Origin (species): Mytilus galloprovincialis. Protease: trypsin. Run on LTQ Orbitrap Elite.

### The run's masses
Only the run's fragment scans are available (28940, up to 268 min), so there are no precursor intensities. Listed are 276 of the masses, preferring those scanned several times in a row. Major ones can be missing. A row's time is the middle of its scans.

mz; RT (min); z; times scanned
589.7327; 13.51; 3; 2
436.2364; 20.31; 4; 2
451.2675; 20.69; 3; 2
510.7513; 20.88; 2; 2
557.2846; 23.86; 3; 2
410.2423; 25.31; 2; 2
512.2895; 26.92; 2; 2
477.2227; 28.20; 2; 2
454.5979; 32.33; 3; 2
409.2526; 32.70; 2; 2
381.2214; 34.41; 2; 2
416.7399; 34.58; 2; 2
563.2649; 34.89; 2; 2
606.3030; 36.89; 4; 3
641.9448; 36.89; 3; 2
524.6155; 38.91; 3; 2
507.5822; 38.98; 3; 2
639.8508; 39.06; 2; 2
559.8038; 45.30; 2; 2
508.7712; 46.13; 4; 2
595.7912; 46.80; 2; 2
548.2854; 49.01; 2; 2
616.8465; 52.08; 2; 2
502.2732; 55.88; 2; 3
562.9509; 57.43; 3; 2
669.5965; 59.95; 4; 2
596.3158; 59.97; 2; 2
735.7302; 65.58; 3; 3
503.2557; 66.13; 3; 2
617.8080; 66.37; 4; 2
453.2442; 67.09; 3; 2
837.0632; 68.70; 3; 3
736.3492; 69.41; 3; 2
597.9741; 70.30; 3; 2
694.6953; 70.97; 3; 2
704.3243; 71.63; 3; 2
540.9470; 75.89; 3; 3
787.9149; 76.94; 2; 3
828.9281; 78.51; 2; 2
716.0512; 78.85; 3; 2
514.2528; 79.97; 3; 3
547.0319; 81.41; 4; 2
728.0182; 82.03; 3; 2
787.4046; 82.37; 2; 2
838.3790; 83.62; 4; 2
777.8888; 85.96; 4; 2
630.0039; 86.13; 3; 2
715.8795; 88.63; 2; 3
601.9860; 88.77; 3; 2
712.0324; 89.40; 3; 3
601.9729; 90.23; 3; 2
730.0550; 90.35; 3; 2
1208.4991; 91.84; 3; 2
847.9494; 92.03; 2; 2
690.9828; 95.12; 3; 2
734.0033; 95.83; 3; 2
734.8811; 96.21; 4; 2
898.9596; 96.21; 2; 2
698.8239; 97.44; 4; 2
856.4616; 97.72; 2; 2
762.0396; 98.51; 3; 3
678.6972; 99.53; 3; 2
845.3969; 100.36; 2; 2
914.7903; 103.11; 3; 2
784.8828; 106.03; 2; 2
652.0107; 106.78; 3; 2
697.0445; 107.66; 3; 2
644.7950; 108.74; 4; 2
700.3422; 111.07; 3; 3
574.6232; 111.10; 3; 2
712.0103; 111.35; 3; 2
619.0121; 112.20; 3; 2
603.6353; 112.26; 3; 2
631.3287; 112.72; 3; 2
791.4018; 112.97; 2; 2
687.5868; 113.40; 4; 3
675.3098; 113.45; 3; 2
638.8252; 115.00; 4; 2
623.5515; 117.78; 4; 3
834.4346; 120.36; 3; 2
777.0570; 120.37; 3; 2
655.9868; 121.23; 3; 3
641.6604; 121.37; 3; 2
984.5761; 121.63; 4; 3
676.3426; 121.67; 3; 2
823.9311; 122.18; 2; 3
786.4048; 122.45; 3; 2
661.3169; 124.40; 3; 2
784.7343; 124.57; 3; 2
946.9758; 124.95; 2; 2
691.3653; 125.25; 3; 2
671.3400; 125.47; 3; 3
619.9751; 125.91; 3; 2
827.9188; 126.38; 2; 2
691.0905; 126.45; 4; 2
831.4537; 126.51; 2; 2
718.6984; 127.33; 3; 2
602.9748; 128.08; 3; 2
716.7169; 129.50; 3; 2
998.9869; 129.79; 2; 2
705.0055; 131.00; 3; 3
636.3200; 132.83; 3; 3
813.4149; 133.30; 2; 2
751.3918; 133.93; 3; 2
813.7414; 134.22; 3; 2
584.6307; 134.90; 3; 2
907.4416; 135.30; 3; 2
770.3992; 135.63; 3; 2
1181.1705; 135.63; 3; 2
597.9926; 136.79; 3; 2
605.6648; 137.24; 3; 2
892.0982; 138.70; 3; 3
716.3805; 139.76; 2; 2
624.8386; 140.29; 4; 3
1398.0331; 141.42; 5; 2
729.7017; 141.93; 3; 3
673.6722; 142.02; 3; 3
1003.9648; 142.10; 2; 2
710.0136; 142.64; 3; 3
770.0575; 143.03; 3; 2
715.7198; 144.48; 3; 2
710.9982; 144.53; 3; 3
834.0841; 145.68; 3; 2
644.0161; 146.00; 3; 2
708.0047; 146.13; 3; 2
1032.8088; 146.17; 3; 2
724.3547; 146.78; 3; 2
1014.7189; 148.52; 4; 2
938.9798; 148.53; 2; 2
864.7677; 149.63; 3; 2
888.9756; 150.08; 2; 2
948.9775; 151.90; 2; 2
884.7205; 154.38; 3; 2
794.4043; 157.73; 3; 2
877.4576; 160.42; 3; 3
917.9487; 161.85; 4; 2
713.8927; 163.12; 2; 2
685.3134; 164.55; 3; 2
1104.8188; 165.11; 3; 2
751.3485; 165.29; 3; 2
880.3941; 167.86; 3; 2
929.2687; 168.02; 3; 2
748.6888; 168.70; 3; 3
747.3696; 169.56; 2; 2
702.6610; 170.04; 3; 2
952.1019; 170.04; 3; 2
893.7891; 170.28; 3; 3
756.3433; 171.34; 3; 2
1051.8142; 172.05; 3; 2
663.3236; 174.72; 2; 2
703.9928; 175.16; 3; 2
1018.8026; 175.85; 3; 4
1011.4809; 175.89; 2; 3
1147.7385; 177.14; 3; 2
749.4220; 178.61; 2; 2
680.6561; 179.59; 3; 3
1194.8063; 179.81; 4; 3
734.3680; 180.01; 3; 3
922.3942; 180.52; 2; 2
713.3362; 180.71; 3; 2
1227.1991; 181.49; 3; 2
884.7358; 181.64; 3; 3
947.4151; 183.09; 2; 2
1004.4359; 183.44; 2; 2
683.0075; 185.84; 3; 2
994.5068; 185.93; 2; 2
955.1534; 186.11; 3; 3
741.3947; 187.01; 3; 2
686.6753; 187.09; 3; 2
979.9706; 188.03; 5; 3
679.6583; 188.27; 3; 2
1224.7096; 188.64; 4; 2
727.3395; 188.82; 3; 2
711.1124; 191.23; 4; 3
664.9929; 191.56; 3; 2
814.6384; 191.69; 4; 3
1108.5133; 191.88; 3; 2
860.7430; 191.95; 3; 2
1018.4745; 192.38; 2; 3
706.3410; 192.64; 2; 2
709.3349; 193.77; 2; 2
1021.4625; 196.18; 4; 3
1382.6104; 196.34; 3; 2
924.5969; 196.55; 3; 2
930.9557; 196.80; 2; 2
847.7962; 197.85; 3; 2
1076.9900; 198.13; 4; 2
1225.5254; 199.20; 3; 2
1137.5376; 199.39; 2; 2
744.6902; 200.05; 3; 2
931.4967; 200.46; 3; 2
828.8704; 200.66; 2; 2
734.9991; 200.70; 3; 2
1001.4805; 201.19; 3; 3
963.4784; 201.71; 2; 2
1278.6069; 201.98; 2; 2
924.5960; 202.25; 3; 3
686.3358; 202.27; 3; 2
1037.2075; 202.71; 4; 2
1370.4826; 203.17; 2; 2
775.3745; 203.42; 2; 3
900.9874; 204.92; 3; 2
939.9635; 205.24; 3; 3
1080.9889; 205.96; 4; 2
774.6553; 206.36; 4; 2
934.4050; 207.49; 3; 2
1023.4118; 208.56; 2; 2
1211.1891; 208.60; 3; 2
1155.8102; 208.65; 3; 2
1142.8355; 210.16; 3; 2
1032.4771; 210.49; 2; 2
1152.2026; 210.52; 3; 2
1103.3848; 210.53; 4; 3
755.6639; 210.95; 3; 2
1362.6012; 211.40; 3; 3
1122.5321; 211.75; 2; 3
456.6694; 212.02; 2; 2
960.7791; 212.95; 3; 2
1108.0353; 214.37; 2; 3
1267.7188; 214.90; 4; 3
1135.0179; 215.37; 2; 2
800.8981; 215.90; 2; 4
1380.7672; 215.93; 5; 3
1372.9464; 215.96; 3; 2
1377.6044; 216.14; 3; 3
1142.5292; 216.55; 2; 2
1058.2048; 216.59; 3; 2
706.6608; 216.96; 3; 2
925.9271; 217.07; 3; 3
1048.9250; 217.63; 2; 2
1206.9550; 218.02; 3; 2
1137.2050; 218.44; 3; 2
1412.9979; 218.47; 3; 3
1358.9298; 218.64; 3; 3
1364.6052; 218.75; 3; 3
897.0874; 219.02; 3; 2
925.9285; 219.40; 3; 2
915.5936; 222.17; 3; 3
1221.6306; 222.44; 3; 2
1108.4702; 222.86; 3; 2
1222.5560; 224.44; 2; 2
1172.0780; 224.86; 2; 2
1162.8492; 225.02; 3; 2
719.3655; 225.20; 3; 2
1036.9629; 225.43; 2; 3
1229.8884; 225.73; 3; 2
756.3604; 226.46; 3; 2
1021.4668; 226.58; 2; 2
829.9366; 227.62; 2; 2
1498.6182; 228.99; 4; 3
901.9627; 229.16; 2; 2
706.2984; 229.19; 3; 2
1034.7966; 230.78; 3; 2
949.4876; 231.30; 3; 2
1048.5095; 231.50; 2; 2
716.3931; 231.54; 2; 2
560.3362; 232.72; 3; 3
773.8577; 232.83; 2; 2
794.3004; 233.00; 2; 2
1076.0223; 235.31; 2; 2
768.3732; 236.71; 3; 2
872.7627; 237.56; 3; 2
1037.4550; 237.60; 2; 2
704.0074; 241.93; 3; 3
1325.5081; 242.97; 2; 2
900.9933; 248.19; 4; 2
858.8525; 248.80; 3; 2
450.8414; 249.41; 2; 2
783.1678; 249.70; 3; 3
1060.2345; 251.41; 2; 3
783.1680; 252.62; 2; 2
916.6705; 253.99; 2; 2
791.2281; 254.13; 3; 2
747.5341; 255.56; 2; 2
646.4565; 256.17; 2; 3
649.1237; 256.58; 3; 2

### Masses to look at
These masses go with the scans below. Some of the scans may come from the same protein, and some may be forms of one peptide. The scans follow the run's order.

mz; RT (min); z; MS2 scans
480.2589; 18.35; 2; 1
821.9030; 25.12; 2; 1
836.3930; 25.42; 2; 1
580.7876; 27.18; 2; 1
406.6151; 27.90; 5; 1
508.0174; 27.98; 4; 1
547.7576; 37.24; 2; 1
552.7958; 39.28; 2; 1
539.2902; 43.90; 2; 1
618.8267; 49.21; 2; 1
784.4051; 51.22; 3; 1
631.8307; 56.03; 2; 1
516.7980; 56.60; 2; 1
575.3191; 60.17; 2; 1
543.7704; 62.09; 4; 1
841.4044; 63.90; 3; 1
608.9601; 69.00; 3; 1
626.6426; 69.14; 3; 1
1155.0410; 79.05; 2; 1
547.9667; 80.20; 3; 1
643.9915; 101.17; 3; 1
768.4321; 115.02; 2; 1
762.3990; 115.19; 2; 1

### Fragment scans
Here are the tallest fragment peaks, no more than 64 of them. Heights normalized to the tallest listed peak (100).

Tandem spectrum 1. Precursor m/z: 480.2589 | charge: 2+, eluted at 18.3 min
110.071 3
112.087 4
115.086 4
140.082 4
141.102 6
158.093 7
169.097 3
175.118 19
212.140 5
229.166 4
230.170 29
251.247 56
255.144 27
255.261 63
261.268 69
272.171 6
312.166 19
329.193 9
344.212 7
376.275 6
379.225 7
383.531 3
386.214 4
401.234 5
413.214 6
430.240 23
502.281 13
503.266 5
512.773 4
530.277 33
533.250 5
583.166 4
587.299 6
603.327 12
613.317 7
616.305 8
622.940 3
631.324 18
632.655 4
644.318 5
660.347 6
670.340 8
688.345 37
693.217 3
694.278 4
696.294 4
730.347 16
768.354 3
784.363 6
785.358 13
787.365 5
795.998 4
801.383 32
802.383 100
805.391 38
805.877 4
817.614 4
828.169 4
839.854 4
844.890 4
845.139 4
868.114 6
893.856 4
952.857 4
Match: [TMT6plex]-NGETGPR [near certain]
Source protein: Collagen, type II, alpha (MGAL_10B034337, A0A8B6FD83)
Ion assignments:
m/z 175.118: y1 +R
m/z 272.171: y2 +P
m/z 329.193: y3 +G
m/z 430.240: y4 +T
m/z 616.305: y6 +GE
m/z 344.212: b1 +[TMT6plex]-N
m/z 401.234: b2 +G
m/z 530.277: b3 +E
m/z 631.324: b4 +T
m/z 688.345: b5 +G
m/z 158.093: y1-NH3
m/z 255.144: y2-NH3
m/z 312.166: y3-NH3
m/z 413.214: y4-NH3
m/z 613.317: b4-H2O
m/z 670.340: b5-H2O
m/z 502.281: a3
m/z 603.327: a4
m/z 660.347: a5
m/z 112.087: immonium R-NH3
m/z 230.170: intact tag

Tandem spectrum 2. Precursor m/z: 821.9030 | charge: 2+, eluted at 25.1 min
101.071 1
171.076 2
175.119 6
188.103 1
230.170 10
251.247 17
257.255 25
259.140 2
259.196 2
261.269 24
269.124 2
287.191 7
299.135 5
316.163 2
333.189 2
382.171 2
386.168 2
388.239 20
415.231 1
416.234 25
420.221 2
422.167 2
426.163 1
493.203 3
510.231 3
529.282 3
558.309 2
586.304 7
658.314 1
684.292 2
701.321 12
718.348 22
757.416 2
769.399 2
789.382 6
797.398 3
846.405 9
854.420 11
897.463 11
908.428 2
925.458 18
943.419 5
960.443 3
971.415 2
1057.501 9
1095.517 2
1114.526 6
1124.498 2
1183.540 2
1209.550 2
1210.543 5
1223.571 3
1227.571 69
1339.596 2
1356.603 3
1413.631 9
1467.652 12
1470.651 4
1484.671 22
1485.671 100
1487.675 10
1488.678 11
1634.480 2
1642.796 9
Match: [TMT6plex]-GEP[Oxidation]GPNGAP[Oxidation]GQSGTR [likely]
Source protein: Collagen, type II, alpha (MGAL_10B034337, A0A8B6FD83), if the peptide is right
Ion assignments:
m/z 175.119: y1 +R
m/z 333.189: y3 +GT
m/z 420.221: y4 +S
m/z 718.348: y7 +P[Oxidation]GQ
m/z 789.382: y8 +A
m/z 846.405: y9 +G
m/z 960.443: y10 +N
m/z 1057.501: y11 +P
m/z 1114.526: y12 +G
m/z 1227.571: y13 +P[Oxidation]
m/z 1356.603: y14 +E
m/z 287.191: b1 +[TMT6plex]-G
m/z 416.234: b2 +E
m/z 529.282: b3 +P[Oxidation]
m/z 586.304: b4 +G
m/z 797.398: b6 +PN
m/z 854.420: b7 +G
m/z 925.458: b8 +A
m/z 1095.517: b10 +P[Oxidation]G
m/z 259.140: y2-NH3
m/z 316.163: y3-NH3
m/z 701.321: y7-NH3
m/z 943.419: y10-NH3
m/z 1209.550: y13-H2O
m/z 1210.543: y13-NH3
m/z 1339.596: y14-NH3
m/z 908.428: b8-NH3
m/z 259.196: a1
m/z 388.239: a2
m/z 558.309: a4
m/z 769.399: a6
m/z 897.463: a8
m/z 1642.796: parent
m/z 171.076: int. P[Oxidation]G
m/z 269.124: int. GPN
m/z 299.135: int. P[Oxidation]GQ
m/z 382.171: int. P[Oxidation]GPN
m/z 386.168: int. P[Oxidation]GQS
m/z 510.231: int. P[Oxidation]GPNGA
m/z 101.071: immonium Q
m/z 230.170: intact tag

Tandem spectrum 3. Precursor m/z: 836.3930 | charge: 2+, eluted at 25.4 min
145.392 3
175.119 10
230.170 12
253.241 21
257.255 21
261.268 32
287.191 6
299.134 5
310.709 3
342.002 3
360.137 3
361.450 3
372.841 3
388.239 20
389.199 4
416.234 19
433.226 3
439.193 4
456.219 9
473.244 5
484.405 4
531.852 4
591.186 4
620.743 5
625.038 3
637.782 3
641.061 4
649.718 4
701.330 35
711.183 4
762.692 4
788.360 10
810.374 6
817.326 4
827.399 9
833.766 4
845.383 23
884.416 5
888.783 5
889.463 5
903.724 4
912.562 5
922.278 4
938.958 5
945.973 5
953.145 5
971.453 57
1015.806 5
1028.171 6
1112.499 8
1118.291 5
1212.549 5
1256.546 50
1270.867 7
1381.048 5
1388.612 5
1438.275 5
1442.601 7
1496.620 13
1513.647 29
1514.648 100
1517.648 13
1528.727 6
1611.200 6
Match: [TMT6plex]-GEP[Oxidation]GDSGPP[Oxidation]GSP[Oxidation]GQR [likely]
Source protein: Collagen, type II, alpha (MGAL_10B034337, A0A8B6FD83), if the peptide is right
Ion assignments:
m/z 175.119: y1 +R
m/z 473.244: y4 +P[Oxidation]GQ
m/z 827.399: y8
m/z 884.416: y9 +G
m/z 971.453: y10 +S
m/z 1256.546: y13 +P[Oxidation]GD
m/z 287.191: b1 +[TMT6plex]-G
m/z 416.234: b2 +E
m/z 701.330: b5 +P[Oxidation]GD
m/z 788.360: b6 +S
m/z 845.383: b7 +G
m/z 1112.499: b10 +PP[Oxidation]G
m/z 456.219: y4-NH3
m/z 810.374: y8-NH3
m/z 388.239: a2
m/z 299.134: int. P[Oxidation]GQ
m/z 230.170: intact tag

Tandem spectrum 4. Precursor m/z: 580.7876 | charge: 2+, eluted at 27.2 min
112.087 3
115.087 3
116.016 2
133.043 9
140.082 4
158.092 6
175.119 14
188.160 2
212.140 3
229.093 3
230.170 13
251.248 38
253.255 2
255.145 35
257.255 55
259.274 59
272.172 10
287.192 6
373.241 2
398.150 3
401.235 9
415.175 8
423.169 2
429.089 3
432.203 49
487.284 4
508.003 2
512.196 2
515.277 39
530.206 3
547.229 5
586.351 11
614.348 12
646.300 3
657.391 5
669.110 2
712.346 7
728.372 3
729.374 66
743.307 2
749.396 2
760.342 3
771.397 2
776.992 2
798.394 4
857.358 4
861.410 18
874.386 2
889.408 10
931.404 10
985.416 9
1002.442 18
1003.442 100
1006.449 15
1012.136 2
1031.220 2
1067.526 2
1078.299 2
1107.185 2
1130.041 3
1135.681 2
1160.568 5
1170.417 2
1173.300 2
Match: [TMT6plex]-GNNVDC[Carbamidomethyl]PR [near certain]
Source protein: a variant or close relative of glutamine--fructose-6-phosphate transaminase (isomerizing) (MGAL_10B021185, A0A8B6F0E5)
Ion assignments:
m/z 175.119: y1 +R
m/z 272.172: y2 +P
m/z 432.203: y3 +C[Carbamidomethyl]
m/z 547.229: y4 +D
m/z 646.300: y5 +V
m/z 760.342: y6 +N
m/z 874.386: y7 +N
m/z 287.192: b1 +[TMT6plex]-G
m/z 401.235: b2 +N
m/z 515.277: b3 +N
m/z 614.348: b4 +V
m/z 729.374: b5 +D
m/z 889.408: b6 +C[Carbamidomethyl]
m/z 158.092: y1-NH3
m/z 255.145: y2-NH3
m/z 415.175: y3-NH3
m/z 530.206: y4-NH3
m/z 857.358: y7-NH3
m/z 712.346: b5-NH3
m/z 373.241: a2
m/z 487.284: a3
m/z 586.351: a4
m/z 861.410: a6
m/z 1160.568: parent
m/z 229.093: int. NN
m/z 112.087: immonium R-NH3
m/z 133.043: immonium C(cam)
m/z 230.170: intact tag

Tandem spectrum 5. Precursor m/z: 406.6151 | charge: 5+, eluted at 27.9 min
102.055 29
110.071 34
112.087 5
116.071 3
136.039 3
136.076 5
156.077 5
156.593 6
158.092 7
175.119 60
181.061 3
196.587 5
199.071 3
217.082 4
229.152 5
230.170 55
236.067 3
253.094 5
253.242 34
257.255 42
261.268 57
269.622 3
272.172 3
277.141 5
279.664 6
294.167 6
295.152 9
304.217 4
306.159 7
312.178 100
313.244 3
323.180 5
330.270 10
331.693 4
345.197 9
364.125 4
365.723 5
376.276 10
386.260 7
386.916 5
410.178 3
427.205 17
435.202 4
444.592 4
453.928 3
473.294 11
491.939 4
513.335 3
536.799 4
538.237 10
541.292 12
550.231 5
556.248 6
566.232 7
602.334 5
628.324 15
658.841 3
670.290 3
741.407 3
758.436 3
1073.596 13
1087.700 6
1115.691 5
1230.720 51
Match: [TMT6plex]-GRDSIK[TMT6plex]DENEDHR [near certain]
Source protein: glutamine--fructose-6-phosphate transaminase (isomerizing) (MGAL_10B021185, A0A8B6F0E5)
Ion assignments:
m/z 175.119: y1 +R
m/z 312.178: y2 +H
m/z 156.593: y2 2+
m/z 427.205: y3 +D
m/z 556.248: y4 +E
m/z 670.290: y5 +N
m/z 279.664: b3 2+ +[TMT6plex]-GRD
m/z 323.180: b4 2+ +S
m/z 758.436: b5 +I
m/z 1115.691: b6 +K[TMT6plex]
m/z 1230.720: b7 +D
m/z 453.928: b8 3+ +E
m/z 491.939: b9 3+ +N
m/z 158.092: y1-NH3
m/z 294.167: y2-H2O
m/z 295.152: y2-NH3
m/z 410.178: y3-NH3
m/z 538.237: y4-H2O
m/z 269.622: y4-H2O 2+
m/z 541.292: b3-NH3
m/z 628.324: b4-NH3
m/z 741.407: b5-NH3
m/z 1087.700: a6
m/z 253.094: int. DH
m/z 473.294: int. K[TMT6plex]D
m/z 602.334: int. K[TMT6plex]DE
m/z 102.055: immonium E
m/z 110.071: immonium H
m/z 112.087: immonium R-NH3
m/z 230.170: intact tag

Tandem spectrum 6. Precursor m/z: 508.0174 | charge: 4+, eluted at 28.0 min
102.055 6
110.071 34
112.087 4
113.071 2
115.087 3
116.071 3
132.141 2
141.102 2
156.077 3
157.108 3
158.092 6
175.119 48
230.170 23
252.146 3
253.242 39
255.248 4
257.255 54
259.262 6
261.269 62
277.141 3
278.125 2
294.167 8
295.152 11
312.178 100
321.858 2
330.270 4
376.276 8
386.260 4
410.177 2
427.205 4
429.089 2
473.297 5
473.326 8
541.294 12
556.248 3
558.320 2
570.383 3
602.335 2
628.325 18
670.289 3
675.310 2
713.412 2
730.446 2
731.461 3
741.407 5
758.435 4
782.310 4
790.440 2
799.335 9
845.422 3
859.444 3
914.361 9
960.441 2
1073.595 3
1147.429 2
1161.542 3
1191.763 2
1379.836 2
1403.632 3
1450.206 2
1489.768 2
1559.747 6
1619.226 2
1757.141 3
The same neutral mass as scan 5, at another charge and at about the same time. Recurring here: that scan's b5, y1, y2, y3, y4 and y5.
Match: [TMT6plex]-GRDSIK[TMT6plex]DENEDHR [near certain]
Source protein: glutamine--fructose-6-phosphate transaminase (isomerizing) (MGAL_10B021185, A0A8B6F0E5)
Ion assignments:
m/z 175.119: y1 +R
m/z 312.178: y2 +H
m/z 427.205: y3 +D
m/z 556.248: y4 +E
m/z 670.289: y5 +N
m/z 799.335: y6 +E
m/z 914.361: y7 +D
m/z 558.320: b3 +[TMT6plex]-GRD
m/z 758.435: b5 +SI
m/z 859.444: b11 2+
m/z 157.108: y1-H2O
m/z 158.092: y1-NH3
m/z 294.167: y2-H2O
m/z 295.152: y2-NH3
m/z 410.177: y3-NH3
m/z 782.310: y6-NH3
m/z 541.294: b3-NH3
m/z 628.325: b4-NH3
m/z 741.407: b5-NH3
m/z 730.446: a5
m/z 602.335: int. K[TMT6plex]DE
m/z 102.055: immonium E
m/z 110.071: immonium H
m/z 112.087: immonium R-NH3
m/z 230.170: intact tag

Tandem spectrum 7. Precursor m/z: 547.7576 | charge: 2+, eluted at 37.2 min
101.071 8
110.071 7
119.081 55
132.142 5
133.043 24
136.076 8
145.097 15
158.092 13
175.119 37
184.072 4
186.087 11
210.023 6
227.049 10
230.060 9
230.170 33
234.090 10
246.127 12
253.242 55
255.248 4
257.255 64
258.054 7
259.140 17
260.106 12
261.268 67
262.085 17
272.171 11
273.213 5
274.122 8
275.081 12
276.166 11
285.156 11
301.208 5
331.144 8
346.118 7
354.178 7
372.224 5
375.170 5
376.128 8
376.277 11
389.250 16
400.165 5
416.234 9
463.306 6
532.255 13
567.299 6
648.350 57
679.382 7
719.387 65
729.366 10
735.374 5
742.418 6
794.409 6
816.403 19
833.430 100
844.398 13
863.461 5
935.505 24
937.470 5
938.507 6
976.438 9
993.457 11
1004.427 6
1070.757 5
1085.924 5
Match: TC[Carbamidomethyl]NAVC[Carbamidomethyl]ITR [near certain]
Source protein: Cilia- and flagella-associated protein 52 (MGAL_10B001366, A0A8B6F1U6)
Ion assignments:
m/z 175.119: y1 +R
m/z 276.166: y2 +T
m/z 389.250: y3 +I
m/z 648.350: y5 +VC[Carbamidomethyl]
m/z 719.387: y6 +A
m/z 833.430: y7 +N
m/z 993.457: y8 +C[Carbamidomethyl]
m/z 262.085: b2 +TC[Carbamidomethyl]
m/z 376.128: b3 +N
m/z 158.092: y1-NH3
m/z 259.140: y2-NH3
m/z 372.224: y3-NH3
m/z 532.255: y4-NH3
m/z 816.403: y7-NH3
m/z 976.438: y8-NH3
m/z 234.090: a2
m/z 285.156: int. NAV
m/z 331.144: int. AVC[Carbamidomethyl]
m/z 346.118: int. C[Carbamidomethyl]NA
m/z 375.170: int. C[Carbamidomethyl]IT
m/z 133.043: immonium C(cam)

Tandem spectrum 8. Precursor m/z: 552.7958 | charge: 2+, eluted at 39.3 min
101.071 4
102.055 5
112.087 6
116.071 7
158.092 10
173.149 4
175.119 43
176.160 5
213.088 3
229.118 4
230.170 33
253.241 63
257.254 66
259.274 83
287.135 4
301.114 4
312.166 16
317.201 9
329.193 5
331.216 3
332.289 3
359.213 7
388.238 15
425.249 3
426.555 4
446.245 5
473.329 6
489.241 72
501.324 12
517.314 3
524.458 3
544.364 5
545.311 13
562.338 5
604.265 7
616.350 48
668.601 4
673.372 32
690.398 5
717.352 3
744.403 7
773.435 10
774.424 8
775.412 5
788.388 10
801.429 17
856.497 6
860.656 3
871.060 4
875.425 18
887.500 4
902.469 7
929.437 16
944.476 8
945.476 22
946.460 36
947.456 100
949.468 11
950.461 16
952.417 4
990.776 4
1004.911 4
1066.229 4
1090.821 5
Match: [TMT6plex]-SALDGQER [near certain]
Source protein: Splicing factor, proline- and glutamine-rich (MGAL_10B093700, A0A8B6G424)
Ion assignments:
m/z 175.119: y1 +R
m/z 489.241: y4 +GQE
m/z 604.265: y5 +D
m/z 717.352: y6 +L
m/z 788.388: y7 +A
m/z 317.201: b1 +[TMT6plex]-S
m/z 388.238: b2 +A
m/z 501.324: b3 +L
m/z 616.350: b4 +D
m/z 673.372: b5 +G
m/z 801.429: b6 +Q
m/z 158.092: y1-NH3
m/z 287.135: y2-NH3
m/z 473.329: a3
m/z 773.435: a6
m/z 301.114: int. DGQ
m/z 101.071: immonium Q
m/z 102.055: immonium E
m/z 112.087: immonium R-NH3
m/z 230.170: intact tag

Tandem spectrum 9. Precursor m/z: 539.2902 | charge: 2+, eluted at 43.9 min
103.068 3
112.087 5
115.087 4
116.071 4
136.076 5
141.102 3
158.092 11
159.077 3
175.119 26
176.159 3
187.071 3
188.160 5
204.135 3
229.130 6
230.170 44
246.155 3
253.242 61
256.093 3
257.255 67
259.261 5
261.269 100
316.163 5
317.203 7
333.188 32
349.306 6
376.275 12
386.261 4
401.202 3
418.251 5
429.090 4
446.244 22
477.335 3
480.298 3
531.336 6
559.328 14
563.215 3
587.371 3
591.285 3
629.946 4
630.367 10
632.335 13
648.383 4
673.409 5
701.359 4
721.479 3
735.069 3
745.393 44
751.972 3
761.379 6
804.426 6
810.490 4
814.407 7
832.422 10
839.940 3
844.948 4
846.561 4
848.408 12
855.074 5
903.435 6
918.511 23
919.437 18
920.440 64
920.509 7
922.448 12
Match: [TMT6plex]-SELADSAR [near certain]
Source protein: Transglutaminase 1 (MGAL_10B077391, A0A8B6DTN3)
Ion assignments:
m/z 175.119: y1 +R
m/z 246.155: y2 +A
m/z 333.188: y3 +S
m/z 632.335: y6 +LAD
m/z 761.379: y7 +E
m/z 317.203: b1 +[TMT6plex]-S
m/z 446.244: b2 +E
m/z 559.328: b3 +L
m/z 630.367: b4 +A
m/z 745.393: b5 +D
m/z 832.422: b6 +S
m/z 158.092: y1-NH3
m/z 229.130: y2-NH3
m/z 316.163: y3-NH3
m/z 814.407: b6-H2O
m/z 418.251: a2
m/z 531.336: a3
m/z 804.426: a6
m/z 112.087: immonium R-NH3
m/z 230.170: intact tag

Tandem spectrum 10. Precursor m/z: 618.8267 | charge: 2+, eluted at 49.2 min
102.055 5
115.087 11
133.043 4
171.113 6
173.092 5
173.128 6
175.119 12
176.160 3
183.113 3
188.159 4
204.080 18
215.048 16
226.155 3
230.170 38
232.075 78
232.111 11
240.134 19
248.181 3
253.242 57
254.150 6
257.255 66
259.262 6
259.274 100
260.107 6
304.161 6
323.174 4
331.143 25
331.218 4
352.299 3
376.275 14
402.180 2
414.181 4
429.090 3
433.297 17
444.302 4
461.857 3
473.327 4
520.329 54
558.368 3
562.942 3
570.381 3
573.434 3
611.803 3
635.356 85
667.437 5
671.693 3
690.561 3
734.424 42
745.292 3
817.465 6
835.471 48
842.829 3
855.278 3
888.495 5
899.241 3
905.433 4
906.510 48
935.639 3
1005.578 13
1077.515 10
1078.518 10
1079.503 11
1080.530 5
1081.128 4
Match: AC[Carbamidomethyl]VATVDSGK[TMT6plex] [near certain]
Source protein: Isocitrate dehydrogenase [NADP] (MGAL_10B004483, I1VYX3)
Ion assignments:
m/z 376.275: y1 +K[TMT6plex]
m/z 433.297: y2 +G
m/z 520.329: y3 +S
m/z 635.356: y4 +D
m/z 734.424: y5 +V
m/z 835.471: y6 +T
m/z 906.510: y7 +A
m/z 1005.578: y8 +V
m/z 232.075: b2 +AC[Carbamidomethyl]
m/z 331.143: b3 +V
m/z 402.180: b4 +A
m/z 817.465: y6-H2O
m/z 888.495: y7-H2O
m/z 204.080: a2
m/z 171.113: int. VA
m/z 173.092: int. AT
m/z 232.111: int. C[Carbamidomethyl]V-CO
m/z 260.107: int. C[Carbamidomethyl]V
m/z 133.043: immonium C(cam)
m/z 230.170: intact tag

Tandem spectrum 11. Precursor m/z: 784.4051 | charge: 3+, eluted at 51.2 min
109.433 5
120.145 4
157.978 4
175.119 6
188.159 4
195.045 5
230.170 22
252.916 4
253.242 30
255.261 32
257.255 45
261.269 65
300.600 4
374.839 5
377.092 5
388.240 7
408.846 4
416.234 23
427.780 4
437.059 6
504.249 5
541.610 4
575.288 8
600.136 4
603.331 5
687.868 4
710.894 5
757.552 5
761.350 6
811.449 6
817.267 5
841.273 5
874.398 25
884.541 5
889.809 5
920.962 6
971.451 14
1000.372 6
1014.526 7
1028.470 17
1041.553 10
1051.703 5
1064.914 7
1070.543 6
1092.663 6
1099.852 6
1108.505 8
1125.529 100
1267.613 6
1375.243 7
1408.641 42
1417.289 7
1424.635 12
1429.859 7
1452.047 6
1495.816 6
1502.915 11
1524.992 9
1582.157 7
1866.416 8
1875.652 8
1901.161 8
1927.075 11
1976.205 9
Match: [TMT6plex]-GEP[Oxidation]GK[TMT6plex]PGEPGPP[Oxidation]GEAGNTGR [toss-up]; else [TMT6plex]-GEPGK[TMT6plex]P[Oxidation]GEPGPP[Oxidation]GEAGNTGR [long shot]
The site of the modification is ambiguous.
Source protein: Collagen, type II, alpha (MGAL_10B034337, A0A8B6FD83), if the peptide is right
Ion assignments (top candidate):
m/z 175.119: y1 +R
m/z 504.249: y5
m/z 575.288: y6 +A
m/z 761.350: y8 +GE
m/z 874.398: y9 +P[Oxidation]
m/z 971.451: y10 +P
m/z 1028.470: y11 +G
m/z 1125.529: y12 +P
m/z 1408.641: y15 +PGE
m/z 416.234: b2 +[TMT6plex]-GE
m/z 1108.505: y12-NH3
m/z 388.240: a2
m/z 811.449: int. P[Oxidation]GK[TMT6plex]PGE
m/z 230.170: intact tag

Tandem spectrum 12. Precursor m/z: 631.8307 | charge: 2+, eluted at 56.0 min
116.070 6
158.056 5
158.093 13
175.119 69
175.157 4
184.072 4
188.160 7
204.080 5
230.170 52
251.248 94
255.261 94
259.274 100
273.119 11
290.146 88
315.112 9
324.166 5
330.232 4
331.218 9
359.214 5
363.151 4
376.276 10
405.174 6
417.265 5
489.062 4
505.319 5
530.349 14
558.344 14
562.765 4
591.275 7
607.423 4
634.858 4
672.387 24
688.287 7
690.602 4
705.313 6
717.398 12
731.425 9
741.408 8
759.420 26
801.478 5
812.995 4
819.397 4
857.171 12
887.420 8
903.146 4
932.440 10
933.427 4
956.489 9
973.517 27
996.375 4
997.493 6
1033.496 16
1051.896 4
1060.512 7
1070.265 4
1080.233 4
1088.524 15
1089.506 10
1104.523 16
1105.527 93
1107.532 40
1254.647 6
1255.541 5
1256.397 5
Match: [TMT6plex]-TNLNSVDDR [near certain]
Source protein: Uncharacterized protein (MGAL_10B085154, A0A8B6C705)
Ion assignments:
m/z 175.119: y1 +R
m/z 290.146: y2 +D
m/z 405.174: y3 +D
m/z 591.275: y5 +SV
m/z 705.313: y6 +N
m/z 932.440: y8 +NL
m/z 331.218: b1 +[TMT6plex]-T
m/z 558.344: b3 +NL
m/z 672.387: b4 +N
m/z 759.420: b5 +S
m/z 973.517: b7 +VD
m/z 158.093: y1-NH3
m/z 273.119: y2-NH3
m/z 688.287: y6-NH3
m/z 741.408: b5-H2O
m/z 956.489: b7-NH3
m/z 417.265: a2
m/z 530.349: a3
m/z 731.425: a5
m/z 230.170: intact tag

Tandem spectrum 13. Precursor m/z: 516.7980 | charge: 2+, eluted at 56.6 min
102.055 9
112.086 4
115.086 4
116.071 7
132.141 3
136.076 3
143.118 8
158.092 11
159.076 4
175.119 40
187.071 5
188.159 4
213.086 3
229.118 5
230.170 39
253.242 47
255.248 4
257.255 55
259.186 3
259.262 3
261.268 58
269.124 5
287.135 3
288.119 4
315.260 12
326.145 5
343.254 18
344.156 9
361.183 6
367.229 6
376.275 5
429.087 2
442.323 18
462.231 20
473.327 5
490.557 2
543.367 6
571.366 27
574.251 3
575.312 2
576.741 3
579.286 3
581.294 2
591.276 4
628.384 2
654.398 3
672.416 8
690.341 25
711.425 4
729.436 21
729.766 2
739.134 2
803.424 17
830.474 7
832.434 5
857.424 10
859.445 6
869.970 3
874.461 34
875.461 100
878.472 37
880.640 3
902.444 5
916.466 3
Match: [TMT6plex]-LVETGER [near certain]
Source protein: Transcription and mRNA export factor ENY2 (MGAL_10B004158, A0A8B6C6N7)
Ion assignments:
m/z 175.119: y1 +R
m/z 361.183: y3 +GE
m/z 462.231: y4 +T
m/z 591.276: y5 +E
m/z 690.341: y6 +V
m/z 343.254: b1 +[TMT6plex]-L
m/z 442.323: b2 +V
m/z 571.366: b3 +E
m/z 672.416: b4 +T
m/z 729.436: b5 +G
m/z 158.092: y1-NH3
m/z 287.135: y2-NH3
m/z 344.156: y3-NH3
m/z 574.251: y5-NH3
m/z 654.398: b4-H2O
m/z 711.425: b5-H2O
m/z 315.260: a1
m/z 543.367: a3
m/z 288.119: int. ETG
m/z 102.055: immonium E
m/z 112.086: immonium R-NH3
m/z 230.170: intact tag

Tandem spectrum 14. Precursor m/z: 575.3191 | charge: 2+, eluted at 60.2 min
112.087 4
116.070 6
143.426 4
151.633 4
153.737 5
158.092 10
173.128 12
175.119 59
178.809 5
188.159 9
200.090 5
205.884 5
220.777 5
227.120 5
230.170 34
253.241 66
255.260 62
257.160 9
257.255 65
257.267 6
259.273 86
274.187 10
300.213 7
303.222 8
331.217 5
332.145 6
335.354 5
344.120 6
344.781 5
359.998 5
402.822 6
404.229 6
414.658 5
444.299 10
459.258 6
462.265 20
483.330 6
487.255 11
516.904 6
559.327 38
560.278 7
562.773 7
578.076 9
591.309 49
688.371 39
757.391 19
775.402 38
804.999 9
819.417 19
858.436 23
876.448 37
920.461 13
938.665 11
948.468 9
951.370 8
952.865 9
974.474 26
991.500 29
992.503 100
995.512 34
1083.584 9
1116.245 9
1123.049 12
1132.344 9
Match: [TMT6plex]-TLDESTVR [near certain]
Source protein: glutamine--fructose-6-phosphate transaminase (isomerizing) (MGAL_10B021185, A0A8B6F0E5)
Ion assignments:
m/z 175.119: y1 +R
m/z 274.187: y2 +V
m/z 462.265: y4 +ST
m/z 591.309: y5 +E
m/z 819.417: y7 +LD
m/z 331.217: b1 +[TMT6plex]-T
m/z 444.299: b2 +L
m/z 559.327: b3 +D
m/z 688.371: b4 +E
m/z 775.402: b5 +S
m/z 876.448: b6 +T
m/z 158.092: y1-NH3
m/z 257.160: y2-NH3
m/z 757.391: b5-H2O
m/z 858.436: b6-H2O
m/z 303.222: a1
m/z 112.087: immonium R-NH3
m/z 230.170: intact tag

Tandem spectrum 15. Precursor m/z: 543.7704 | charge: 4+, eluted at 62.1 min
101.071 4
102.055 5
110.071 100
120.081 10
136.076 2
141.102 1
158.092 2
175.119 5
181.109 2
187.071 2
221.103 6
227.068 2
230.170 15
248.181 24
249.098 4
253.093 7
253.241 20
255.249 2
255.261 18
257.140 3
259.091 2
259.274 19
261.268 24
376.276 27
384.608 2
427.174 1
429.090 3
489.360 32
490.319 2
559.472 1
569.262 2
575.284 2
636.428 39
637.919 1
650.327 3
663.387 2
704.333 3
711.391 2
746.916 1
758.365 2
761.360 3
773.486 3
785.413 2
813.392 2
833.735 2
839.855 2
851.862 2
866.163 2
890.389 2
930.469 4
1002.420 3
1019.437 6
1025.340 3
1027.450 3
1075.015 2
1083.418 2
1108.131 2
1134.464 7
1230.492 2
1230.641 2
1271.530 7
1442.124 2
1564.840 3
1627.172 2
Match: [TMT6plex]-HDTEEGEEDQHFLK[TMT6plex] [very likely]
Source protein: Protein FAM183A (MGAL_10B083064, A0A8B6HMQ7)
Ion assignments:
m/z 376.276: y1 +K[TMT6plex]
m/z 489.360: y2 +L
m/z 636.428: y3 +F
m/z 773.486: y4 +H
m/z 1027.450: b7
m/z 1271.530: b9 +ED
m/z 890.389: b13-NH3 2+
m/z 187.071: int. EG
m/z 259.091: int. EE
m/z 101.071: immonium Q
m/z 102.055: immonium E
m/z 110.071: immonium H
m/z 120.081: immonium F
m/z 230.170: intact tag

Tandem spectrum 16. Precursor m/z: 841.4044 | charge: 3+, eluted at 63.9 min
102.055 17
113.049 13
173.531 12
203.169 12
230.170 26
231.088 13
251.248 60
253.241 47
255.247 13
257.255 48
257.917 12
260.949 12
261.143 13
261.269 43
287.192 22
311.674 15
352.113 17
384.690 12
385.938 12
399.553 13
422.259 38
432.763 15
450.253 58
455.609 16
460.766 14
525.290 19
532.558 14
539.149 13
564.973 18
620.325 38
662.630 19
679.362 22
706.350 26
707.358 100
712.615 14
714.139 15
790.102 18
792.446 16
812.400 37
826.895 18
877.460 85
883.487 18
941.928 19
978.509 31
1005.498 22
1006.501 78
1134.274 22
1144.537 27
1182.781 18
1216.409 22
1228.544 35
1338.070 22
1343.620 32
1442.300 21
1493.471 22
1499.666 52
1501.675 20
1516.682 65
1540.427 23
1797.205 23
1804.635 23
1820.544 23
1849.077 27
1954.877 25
Match: [TMT6plex]-GYP[Oxidation]GSIGEP[Oxidation]GTTGEEGETGPRGR [toss-up]
Source protein: Collagen, type II, alpha (MGAL_10B034337, A0A8B6FD83), if the peptide is right
Ion assignments:
m/z 1144.537: y11
m/z 1516.682: y15
m/z 287.192: b1 +[TMT6plex]-G
m/z 450.253: b2 +Y
m/z 620.325: b4 +P[Oxidation]G
m/z 707.358: b5 +S
m/z 877.460: b7 +IG
m/z 1006.501: b8 +E
m/z 525.290: y5-NH3
m/z 812.400: y8-NH3
m/z 1228.544: y12-NH3
m/z 1499.666: y15-NH3
m/z 422.259: a2
m/z 679.362: a5
m/z 978.509: a8
m/z 102.055: immonium E
m/z 230.170: intact tag

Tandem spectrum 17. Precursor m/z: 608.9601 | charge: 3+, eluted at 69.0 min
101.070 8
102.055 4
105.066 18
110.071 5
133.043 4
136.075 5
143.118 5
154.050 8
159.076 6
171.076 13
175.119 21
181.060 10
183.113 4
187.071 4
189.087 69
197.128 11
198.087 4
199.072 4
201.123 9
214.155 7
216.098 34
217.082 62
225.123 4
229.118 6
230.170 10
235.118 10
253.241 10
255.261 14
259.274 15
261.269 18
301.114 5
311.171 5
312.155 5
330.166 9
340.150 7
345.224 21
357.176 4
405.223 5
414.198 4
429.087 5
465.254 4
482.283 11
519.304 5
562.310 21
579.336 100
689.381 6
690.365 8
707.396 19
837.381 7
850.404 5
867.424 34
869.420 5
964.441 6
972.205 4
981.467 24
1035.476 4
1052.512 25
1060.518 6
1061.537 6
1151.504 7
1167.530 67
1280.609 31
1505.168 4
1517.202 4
Match: SEISQLDANC[Carbamidomethyl]QPHGIR [near certain]
Source protein: KH domain-containing, RNA-binding, signal transduction-associated protein 2 (MGAL_10B024109, A0A8B6BSC1)
Ion assignments:
m/z 175.119: y1 +R
m/z 345.224: y3 +GI
m/z 482.283: y4 +H
m/z 579.336: y5 +P
m/z 707.396: y6 +Q
m/z 867.424: y7 +C[Carbamidomethyl]
m/z 981.467: y8 +N
m/z 1052.512: y9 +A
m/z 1167.530: y10 +D
m/z 1280.609: y11 +L
m/z 869.420: y15 2+
m/z 217.082: b2 +SE
m/z 330.166: b3 +I
m/z 465.254: y4-NH3
m/z 562.310: y5-NH3
m/z 690.365: y6-NH3
m/z 850.404: y7-NH3
m/z 964.441: y8-NH3
m/z 1035.476: y9-NH3
m/z 199.072: b2-H2O
m/z 312.155: b3-H2O
m/z 189.087: a2
m/z 159.076: int. DA-CO
m/z 183.113: int. IS-H2O
m/z 187.071: int. DA
m/z 198.087: int. SQ-H2O
m/z 201.123: int. IS
m/z 216.098: int. SQ
m/z 229.118: int. LD
m/z 235.118: int. PH
m/z 301.114: int. DAN
m/z 357.176: int. QLD
m/z 405.223: int. PHGI
m/z 414.198: int. LDAN
m/z 101.070: immonium Q
m/z 102.055: immonium E
m/z 110.071: immonium H
m/z 133.043: immonium C(cam)

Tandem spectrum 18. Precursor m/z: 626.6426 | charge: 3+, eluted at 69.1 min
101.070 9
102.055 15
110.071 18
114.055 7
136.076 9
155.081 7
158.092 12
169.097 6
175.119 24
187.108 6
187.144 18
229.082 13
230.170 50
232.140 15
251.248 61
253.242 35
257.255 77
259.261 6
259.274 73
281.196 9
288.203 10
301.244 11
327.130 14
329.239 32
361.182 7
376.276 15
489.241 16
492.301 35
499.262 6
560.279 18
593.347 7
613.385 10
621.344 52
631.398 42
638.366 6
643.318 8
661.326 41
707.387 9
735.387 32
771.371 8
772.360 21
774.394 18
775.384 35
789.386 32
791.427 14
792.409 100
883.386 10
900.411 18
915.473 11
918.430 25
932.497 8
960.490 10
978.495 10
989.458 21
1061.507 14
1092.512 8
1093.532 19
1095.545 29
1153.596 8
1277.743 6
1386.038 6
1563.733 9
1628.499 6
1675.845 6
Match: [TMT6plex]-VYENGPAEQTAQEGR [near certain]
Source protein: RNA helicase (MGAL_10B055358, A0A8B6C6W9)
Ion assignments:
m/z 175.119: y1 +R
m/z 232.140: y2 +G
m/z 361.182: y3 +E
m/z 489.241: y4 +Q
m/z 560.279: y5 +A
m/z 661.326: y6 +T
m/z 789.386: y7 +Q
m/z 918.430: y8 +E
m/z 989.458: y9 +A
m/z 329.239: b1 +[TMT6plex]-V
m/z 492.301: b2 +Y
m/z 621.344: b3 +E
m/z 735.387: b4 +N
m/z 792.409: b5 +G
m/z 960.490: b7 +PA
m/z 158.092: y1-NH3
m/z 643.318: y6-H2O
m/z 771.371: y7-H2O
m/z 772.360: y7-NH3
m/z 900.411: y8-H2O
m/z 774.394: b5-H2O
m/z 775.384: b5-NH3
m/z 301.244: a1
m/z 593.347: a3
m/z 707.387: a4
m/z 155.081: int. GP
m/z 169.097: int. PA
m/z 101.070: immonium Q
m/z 102.055: immonium E
m/z 136.076: immonium Y
m/z 230.170: intact tag

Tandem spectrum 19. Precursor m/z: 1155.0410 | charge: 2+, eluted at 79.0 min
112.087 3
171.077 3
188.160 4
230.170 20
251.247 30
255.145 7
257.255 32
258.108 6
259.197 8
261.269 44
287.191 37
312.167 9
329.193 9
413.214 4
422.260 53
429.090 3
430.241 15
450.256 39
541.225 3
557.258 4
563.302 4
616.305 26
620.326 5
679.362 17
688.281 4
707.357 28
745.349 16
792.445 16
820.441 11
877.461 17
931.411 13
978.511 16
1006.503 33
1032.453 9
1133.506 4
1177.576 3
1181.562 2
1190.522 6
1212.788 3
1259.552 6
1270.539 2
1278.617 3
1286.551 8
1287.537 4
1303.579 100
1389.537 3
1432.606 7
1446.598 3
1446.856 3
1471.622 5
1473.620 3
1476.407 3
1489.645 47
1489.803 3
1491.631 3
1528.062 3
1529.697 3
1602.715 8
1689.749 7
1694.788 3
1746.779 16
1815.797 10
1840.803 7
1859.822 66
Match: [TMT6plex]-GYP[Oxidation]GSIGEP[Oxidation]GTTGEEGETGPR [very likely]
Source protein: Collagen, type II, alpha (MGAL_10B034337, A0A8B6FD83)
Ion assignments:
m/z 329.193: y3 +GPR
m/z 430.241: y4 +T
m/z 616.305: y6 +GE
m/z 745.349: y7 +E
m/z 931.411: y9 +GE
m/z 1032.453: y10 +T
m/z 1133.506: y11 +T
m/z 1190.522: y12 +G
m/z 1303.579: y13 +P[Oxidation]
m/z 1432.606: y14 +E
m/z 1489.645: y15 +G
m/z 1602.715: y16 +I
m/z 1689.749: y17 +S
m/z 1746.779: y18 +G
m/z 1859.822: y19 +P[Oxidation]
m/z 287.191: b1 +[TMT6plex]-G
m/z 450.256: b2 +Y
m/z 563.302: b3 +P[Oxidation]
m/z 620.326: b4 +G
m/z 707.357: b5 +S
m/z 820.441: b6 +I
m/z 877.461: b7 +G
m/z 1006.503: b8 +E
m/z 255.145: y2-NH3
m/z 312.167: y3-NH3
m/z 413.214: y4-NH3
m/z 1286.551: y13-NH3
m/z 1471.622: y15-H2O
m/z 259.197: a1
m/z 422.260: a2
m/z 679.362: a5
m/z 792.445: a6
m/z 978.511: a8
m/z 171.077: int. P[Oxidation]G
m/z 258.108: int. P[Oxidation]GS
m/z 557.258: int. P[Oxidation]GSIGE
m/z 112.087: immonium R-NH3
m/z 230.170: intact tag

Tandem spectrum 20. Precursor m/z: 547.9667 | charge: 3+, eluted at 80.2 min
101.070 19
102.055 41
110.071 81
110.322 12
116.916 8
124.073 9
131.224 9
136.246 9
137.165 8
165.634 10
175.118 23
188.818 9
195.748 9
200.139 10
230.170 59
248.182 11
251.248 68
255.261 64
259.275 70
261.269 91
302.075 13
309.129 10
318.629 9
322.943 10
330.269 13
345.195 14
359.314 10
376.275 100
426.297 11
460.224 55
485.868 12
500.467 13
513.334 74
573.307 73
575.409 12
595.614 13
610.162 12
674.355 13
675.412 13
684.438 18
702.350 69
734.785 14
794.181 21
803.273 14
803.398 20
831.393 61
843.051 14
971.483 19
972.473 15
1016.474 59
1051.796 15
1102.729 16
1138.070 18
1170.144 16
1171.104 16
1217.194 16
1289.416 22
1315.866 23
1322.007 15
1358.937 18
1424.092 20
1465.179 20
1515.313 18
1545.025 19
Match: [TMT6plex]-DDLEEQGIHK[TMT6plex] [near certain]
Source protein: Dedicator of cytokinesis protein 1 (MGAL_10B048457, A0A8B6GAC5)
Ion assignments:
m/z 376.275: y1 +K[TMT6plex]
m/z 513.334: y2 +H
m/z 345.195: b1 +[TMT6plex]-D
m/z 460.224: b2 +D
m/z 573.307: b3 +L
m/z 702.350: b4 +E
m/z 831.393: b5 +E
m/z 1016.474: b7 +QG
m/z 674.355: a4
m/z 803.398: a5
m/z 101.070: immonium Q
m/z 102.055: immonium E
m/z 110.071: immonium H
m/z 230.170: intact tag

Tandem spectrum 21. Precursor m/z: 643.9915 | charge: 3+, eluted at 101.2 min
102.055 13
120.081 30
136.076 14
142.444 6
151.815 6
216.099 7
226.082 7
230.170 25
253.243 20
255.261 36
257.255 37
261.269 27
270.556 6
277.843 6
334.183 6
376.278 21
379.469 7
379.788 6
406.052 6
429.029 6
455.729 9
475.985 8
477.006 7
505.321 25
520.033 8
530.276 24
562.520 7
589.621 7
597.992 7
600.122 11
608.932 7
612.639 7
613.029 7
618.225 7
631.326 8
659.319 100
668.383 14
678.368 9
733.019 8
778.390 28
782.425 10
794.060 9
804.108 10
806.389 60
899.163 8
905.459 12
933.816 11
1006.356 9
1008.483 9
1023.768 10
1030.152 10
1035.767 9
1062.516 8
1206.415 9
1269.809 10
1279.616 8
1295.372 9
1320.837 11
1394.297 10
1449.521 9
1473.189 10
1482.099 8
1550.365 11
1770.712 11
Match: [TMT6plex]-GNEEFVNENYEK[TMT6plex] [near certain]
Source protein: Suppressor of G2 allele of SKP1 (MGAL_10B030824, A0A8B6CGZ7)
Ion assignments:
m/z 376.278: y1 +K[TMT6plex]
m/z 505.321: y2 +E
m/z 668.383: y3 +Y
m/z 782.425: y4 +N
m/z 530.276: b3 +[TMT6plex]-GNE
m/z 659.319: b4 +E
m/z 806.389: b5 +F
m/z 905.459: b6 +V
m/z 1008.483: y6-NH3
m/z 631.326: a4
m/z 778.390: a5
m/z 102.055: immonium E
m/z 120.081: immonium F
m/z 136.076: immonium Y
m/z 230.170: intact tag

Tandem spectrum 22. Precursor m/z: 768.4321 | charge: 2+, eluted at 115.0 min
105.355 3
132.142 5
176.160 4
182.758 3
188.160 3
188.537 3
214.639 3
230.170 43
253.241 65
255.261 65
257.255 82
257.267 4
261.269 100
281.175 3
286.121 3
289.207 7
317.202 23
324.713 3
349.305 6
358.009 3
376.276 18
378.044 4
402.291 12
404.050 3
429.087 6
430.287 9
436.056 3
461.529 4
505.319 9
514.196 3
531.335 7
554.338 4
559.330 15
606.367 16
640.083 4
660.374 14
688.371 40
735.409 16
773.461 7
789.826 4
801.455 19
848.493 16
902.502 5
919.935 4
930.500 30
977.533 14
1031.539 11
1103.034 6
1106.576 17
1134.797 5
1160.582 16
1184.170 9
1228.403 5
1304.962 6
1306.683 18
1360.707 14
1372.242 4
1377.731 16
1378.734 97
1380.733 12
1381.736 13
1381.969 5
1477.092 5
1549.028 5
Match: [TMT6plex]-SIEELETEK[TMT6plex] [near certain]
Source protein: Shootin-1 (MGAL_10B072167, A0A8B6HQX5)
Ion assignments:
m/z 376.276: y1 +K[TMT6plex]
m/z 505.319: y2 +E
m/z 606.367: y3 +T
m/z 735.409: y4 +E
m/z 848.493: y5 +L
m/z 977.533: y6 +E
m/z 1106.576: y7 +E
m/z 317.202: b1 +[TMT6plex]-S
m/z 430.287: b2 +I
m/z 559.330: b3 +E
m/z 688.371: b4 +E
m/z 801.455: b5 +L
m/z 930.500: b6 +E
m/z 1031.539: b7 +T
m/z 1160.582: b8 +E
m/z 289.207: a1
m/z 402.291: a2
m/z 531.335: a3
m/z 660.374: a4
m/z 773.461: a5
m/z 902.502: a6
m/z 230.170: intact tag

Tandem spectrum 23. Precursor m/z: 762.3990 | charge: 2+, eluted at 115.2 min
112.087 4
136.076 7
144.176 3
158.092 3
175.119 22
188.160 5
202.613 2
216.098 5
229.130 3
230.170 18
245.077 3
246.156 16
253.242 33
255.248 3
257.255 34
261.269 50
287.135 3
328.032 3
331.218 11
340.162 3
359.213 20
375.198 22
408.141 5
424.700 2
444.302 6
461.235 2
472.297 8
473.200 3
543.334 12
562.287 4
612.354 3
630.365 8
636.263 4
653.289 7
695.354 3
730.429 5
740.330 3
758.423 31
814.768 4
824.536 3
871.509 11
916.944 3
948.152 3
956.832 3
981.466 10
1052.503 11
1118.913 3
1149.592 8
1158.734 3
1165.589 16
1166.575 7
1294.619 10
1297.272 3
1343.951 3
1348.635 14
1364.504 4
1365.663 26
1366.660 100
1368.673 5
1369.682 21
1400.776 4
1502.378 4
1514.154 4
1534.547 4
Match: [TMT6plex]-ELASQIYDEAR [near certain]
Source protein: RNA helicase (MGAL_10B055358, A0A8B6C6W9)
Ion assignments:
m/z 175.119: y1 +R
m/z 246.156: y2 +A
m/z 375.198: y3 +E
m/z 653.289: y5 +YD
m/z 981.466: y8 +SQI
m/z 1052.503: y9 +A
m/z 1165.589: y10 +L
m/z 359.213: b1 +[TMT6plex]-E
m/z 472.297: b2 +L
m/z 543.334: b3 +A
m/z 630.365: b4 +S
m/z 758.423: b5 +Q
m/z 871.509: b6 +I
m/z 1149.592: b8 +YD
m/z 158.092: y1-NH3
m/z 229.130: y2-NH3
m/z 473.200: y4-NH3
m/z 636.263: y5-NH3
m/z 612.354: b4-H2O
m/z 331.218: a1
m/z 444.302: a2
m/z 730.429: a5
m/z 287.135: int. ASQ
m/z 408.141: int. YDE
m/z 112.087: immonium R-NH3
m/z 136.076: immonium Y
m/z 230.170: intact tag

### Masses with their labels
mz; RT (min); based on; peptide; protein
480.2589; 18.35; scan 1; [TMT6plex]-NGETGPR; Collagen, type II, alpha (A0A8B6FD83)
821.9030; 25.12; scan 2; [TMT6plex]-GEP[Oxidation]GPNGAP[Oxidation]GQSGTR (uncertain); Collagen, type II, alpha (A0A8B6FD83), if the peptide is right
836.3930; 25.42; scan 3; [TMT6plex]-GEP[Oxidation]GDSGPP[Oxidation]GSP[Oxidation]GQR (uncertain); Collagen, type II, alpha (A0A8B6FD83), if the peptide is right
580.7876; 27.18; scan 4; [TMT6plex]-GNNVDC[Carbamidomethyl]PR; a variant or close relative of glutamine--fructose-6-phosphate transaminase (isomerizing) (A0A8B6F0E5)
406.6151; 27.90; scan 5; [TMT6plex]-GRDSIK[TMT6plex]DENEDHR; glutamine--fructose-6-phosphate transaminase (isomerizing) (A0A8B6F0E5)
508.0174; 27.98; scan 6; [TMT6plex]-GRDSIK[TMT6plex]DENEDHR; glutamine--fructose-6-phosphate transaminase (isomerizing) (A0A8B6F0E5)
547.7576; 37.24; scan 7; TC[Carbamidomethyl]NAVC[Carbamidomethyl]ITR; Cilia- and flagella-associated protein 52 (A0A8B6F1U6)
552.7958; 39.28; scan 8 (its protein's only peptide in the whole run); [TMT6plex]-SALDGQER; Splicing factor, proline- and glutamine-rich (A0A8B6G424) (rests on one peptide)
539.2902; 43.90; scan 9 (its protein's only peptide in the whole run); [TMT6plex]-SELADSAR; Transglutaminase 1 (A0A8B6DTN3) (rests on one peptide)
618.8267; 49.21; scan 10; AC[Carbamidomethyl]VATVDSGK[TMT6plex]; Isocitrate dehydrogenase [NADP] (I1VYX3)
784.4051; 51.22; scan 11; [TMT6plex]-GEP[Oxidation]GK[TMT6plex]PGEPGPP[Oxidation]GEAGNTGR (uncertain); Collagen, type II, alpha (A0A8B6FD83), if the peptide is right
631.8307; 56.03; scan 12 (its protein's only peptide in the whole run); [TMT6plex]-TNLNSVDDR; Uncharacterized protein (A0A8B6C705) (rests on one peptide)
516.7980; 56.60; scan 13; [TMT6plex]-LVETGER; Transcription and mRNA export factor ENY2 (A0A8B6C6N7)
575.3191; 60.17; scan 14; [TMT6plex]-TLDESTVR; glutamine--fructose-6-phosphate transaminase (isomerizing) (A0A8B6F0E5)
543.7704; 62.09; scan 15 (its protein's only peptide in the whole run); [TMT6plex]-HDTEEGEEDQHFLK[TMT6plex]; Protein FAM183A (A0A8B6HMQ7) (rests on one peptide)
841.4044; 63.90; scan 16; [TMT6plex]-GYP[Oxidation]GSIGEP[Oxidation]GTTGEEGETGPRGR (only a guess); Collagen, type II, alpha (A0A8B6FD83), if the peptide is right
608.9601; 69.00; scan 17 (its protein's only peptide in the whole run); SEISQLDANC[Carbamidomethyl]QPHGIR; KH domain-containing, RNA-binding, signal transduction-associated protein 2 (A0A8B6BSC1) (rests on one peptide)
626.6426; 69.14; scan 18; [TMT6plex]-VYENGPAEQTAQEGR; RNA helicase (A0A8B6C6W9)
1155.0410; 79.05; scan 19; [TMT6plex]-GYP[Oxidation]GSIGEP[Oxidation]GTTGEEGETGPR; Collagen, type II, alpha (A0A8B6FD83)
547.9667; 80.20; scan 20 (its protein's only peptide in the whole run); [TMT6plex]-DDLEEQGIHK[TMT6plex]; Dedicator of cytokinesis protein 1 (A0A8B6GAC5) (rests on one peptide)
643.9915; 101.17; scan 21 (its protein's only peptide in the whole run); [TMT6plex]-GNEEFVNENYEK[TMT6plex]; Suppressor of G2 allele of SKP1 (A0A8B6CGZ7) (rests on one peptide)
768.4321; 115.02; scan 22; [TMT6plex]-SIEELETEK[TMT6plex]; Shootin-1 (A0A8B6HQX5)
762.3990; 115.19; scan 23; [TMT6plex]-ELASQIYDEAR; RNA helicase (A0A8B6C6W9)

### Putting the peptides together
- Scans 1 and 19: 2 peptides of Collagen, type II, alpha (MGAL_10B034337, A0A8B6FD83). These scans cover residues 230-236 and 486-506 of its 1436 residues. Scans 2, 3, 11 and 16 may belong here too.
- Scans 4, 5, 6 and 14: 3 peptides of glutamine--fructose-6-phosphate transaminase (isomerizing) (MGAL_10B021185, A0A8B6F0E5) or of its close relatives.
- Scans 18 and 23: 2 peptides of RNA helicase (MGAL_10B055358, A0A8B6C6W9). These scans cover residues 410-424 and 443-453 of its 820 residues.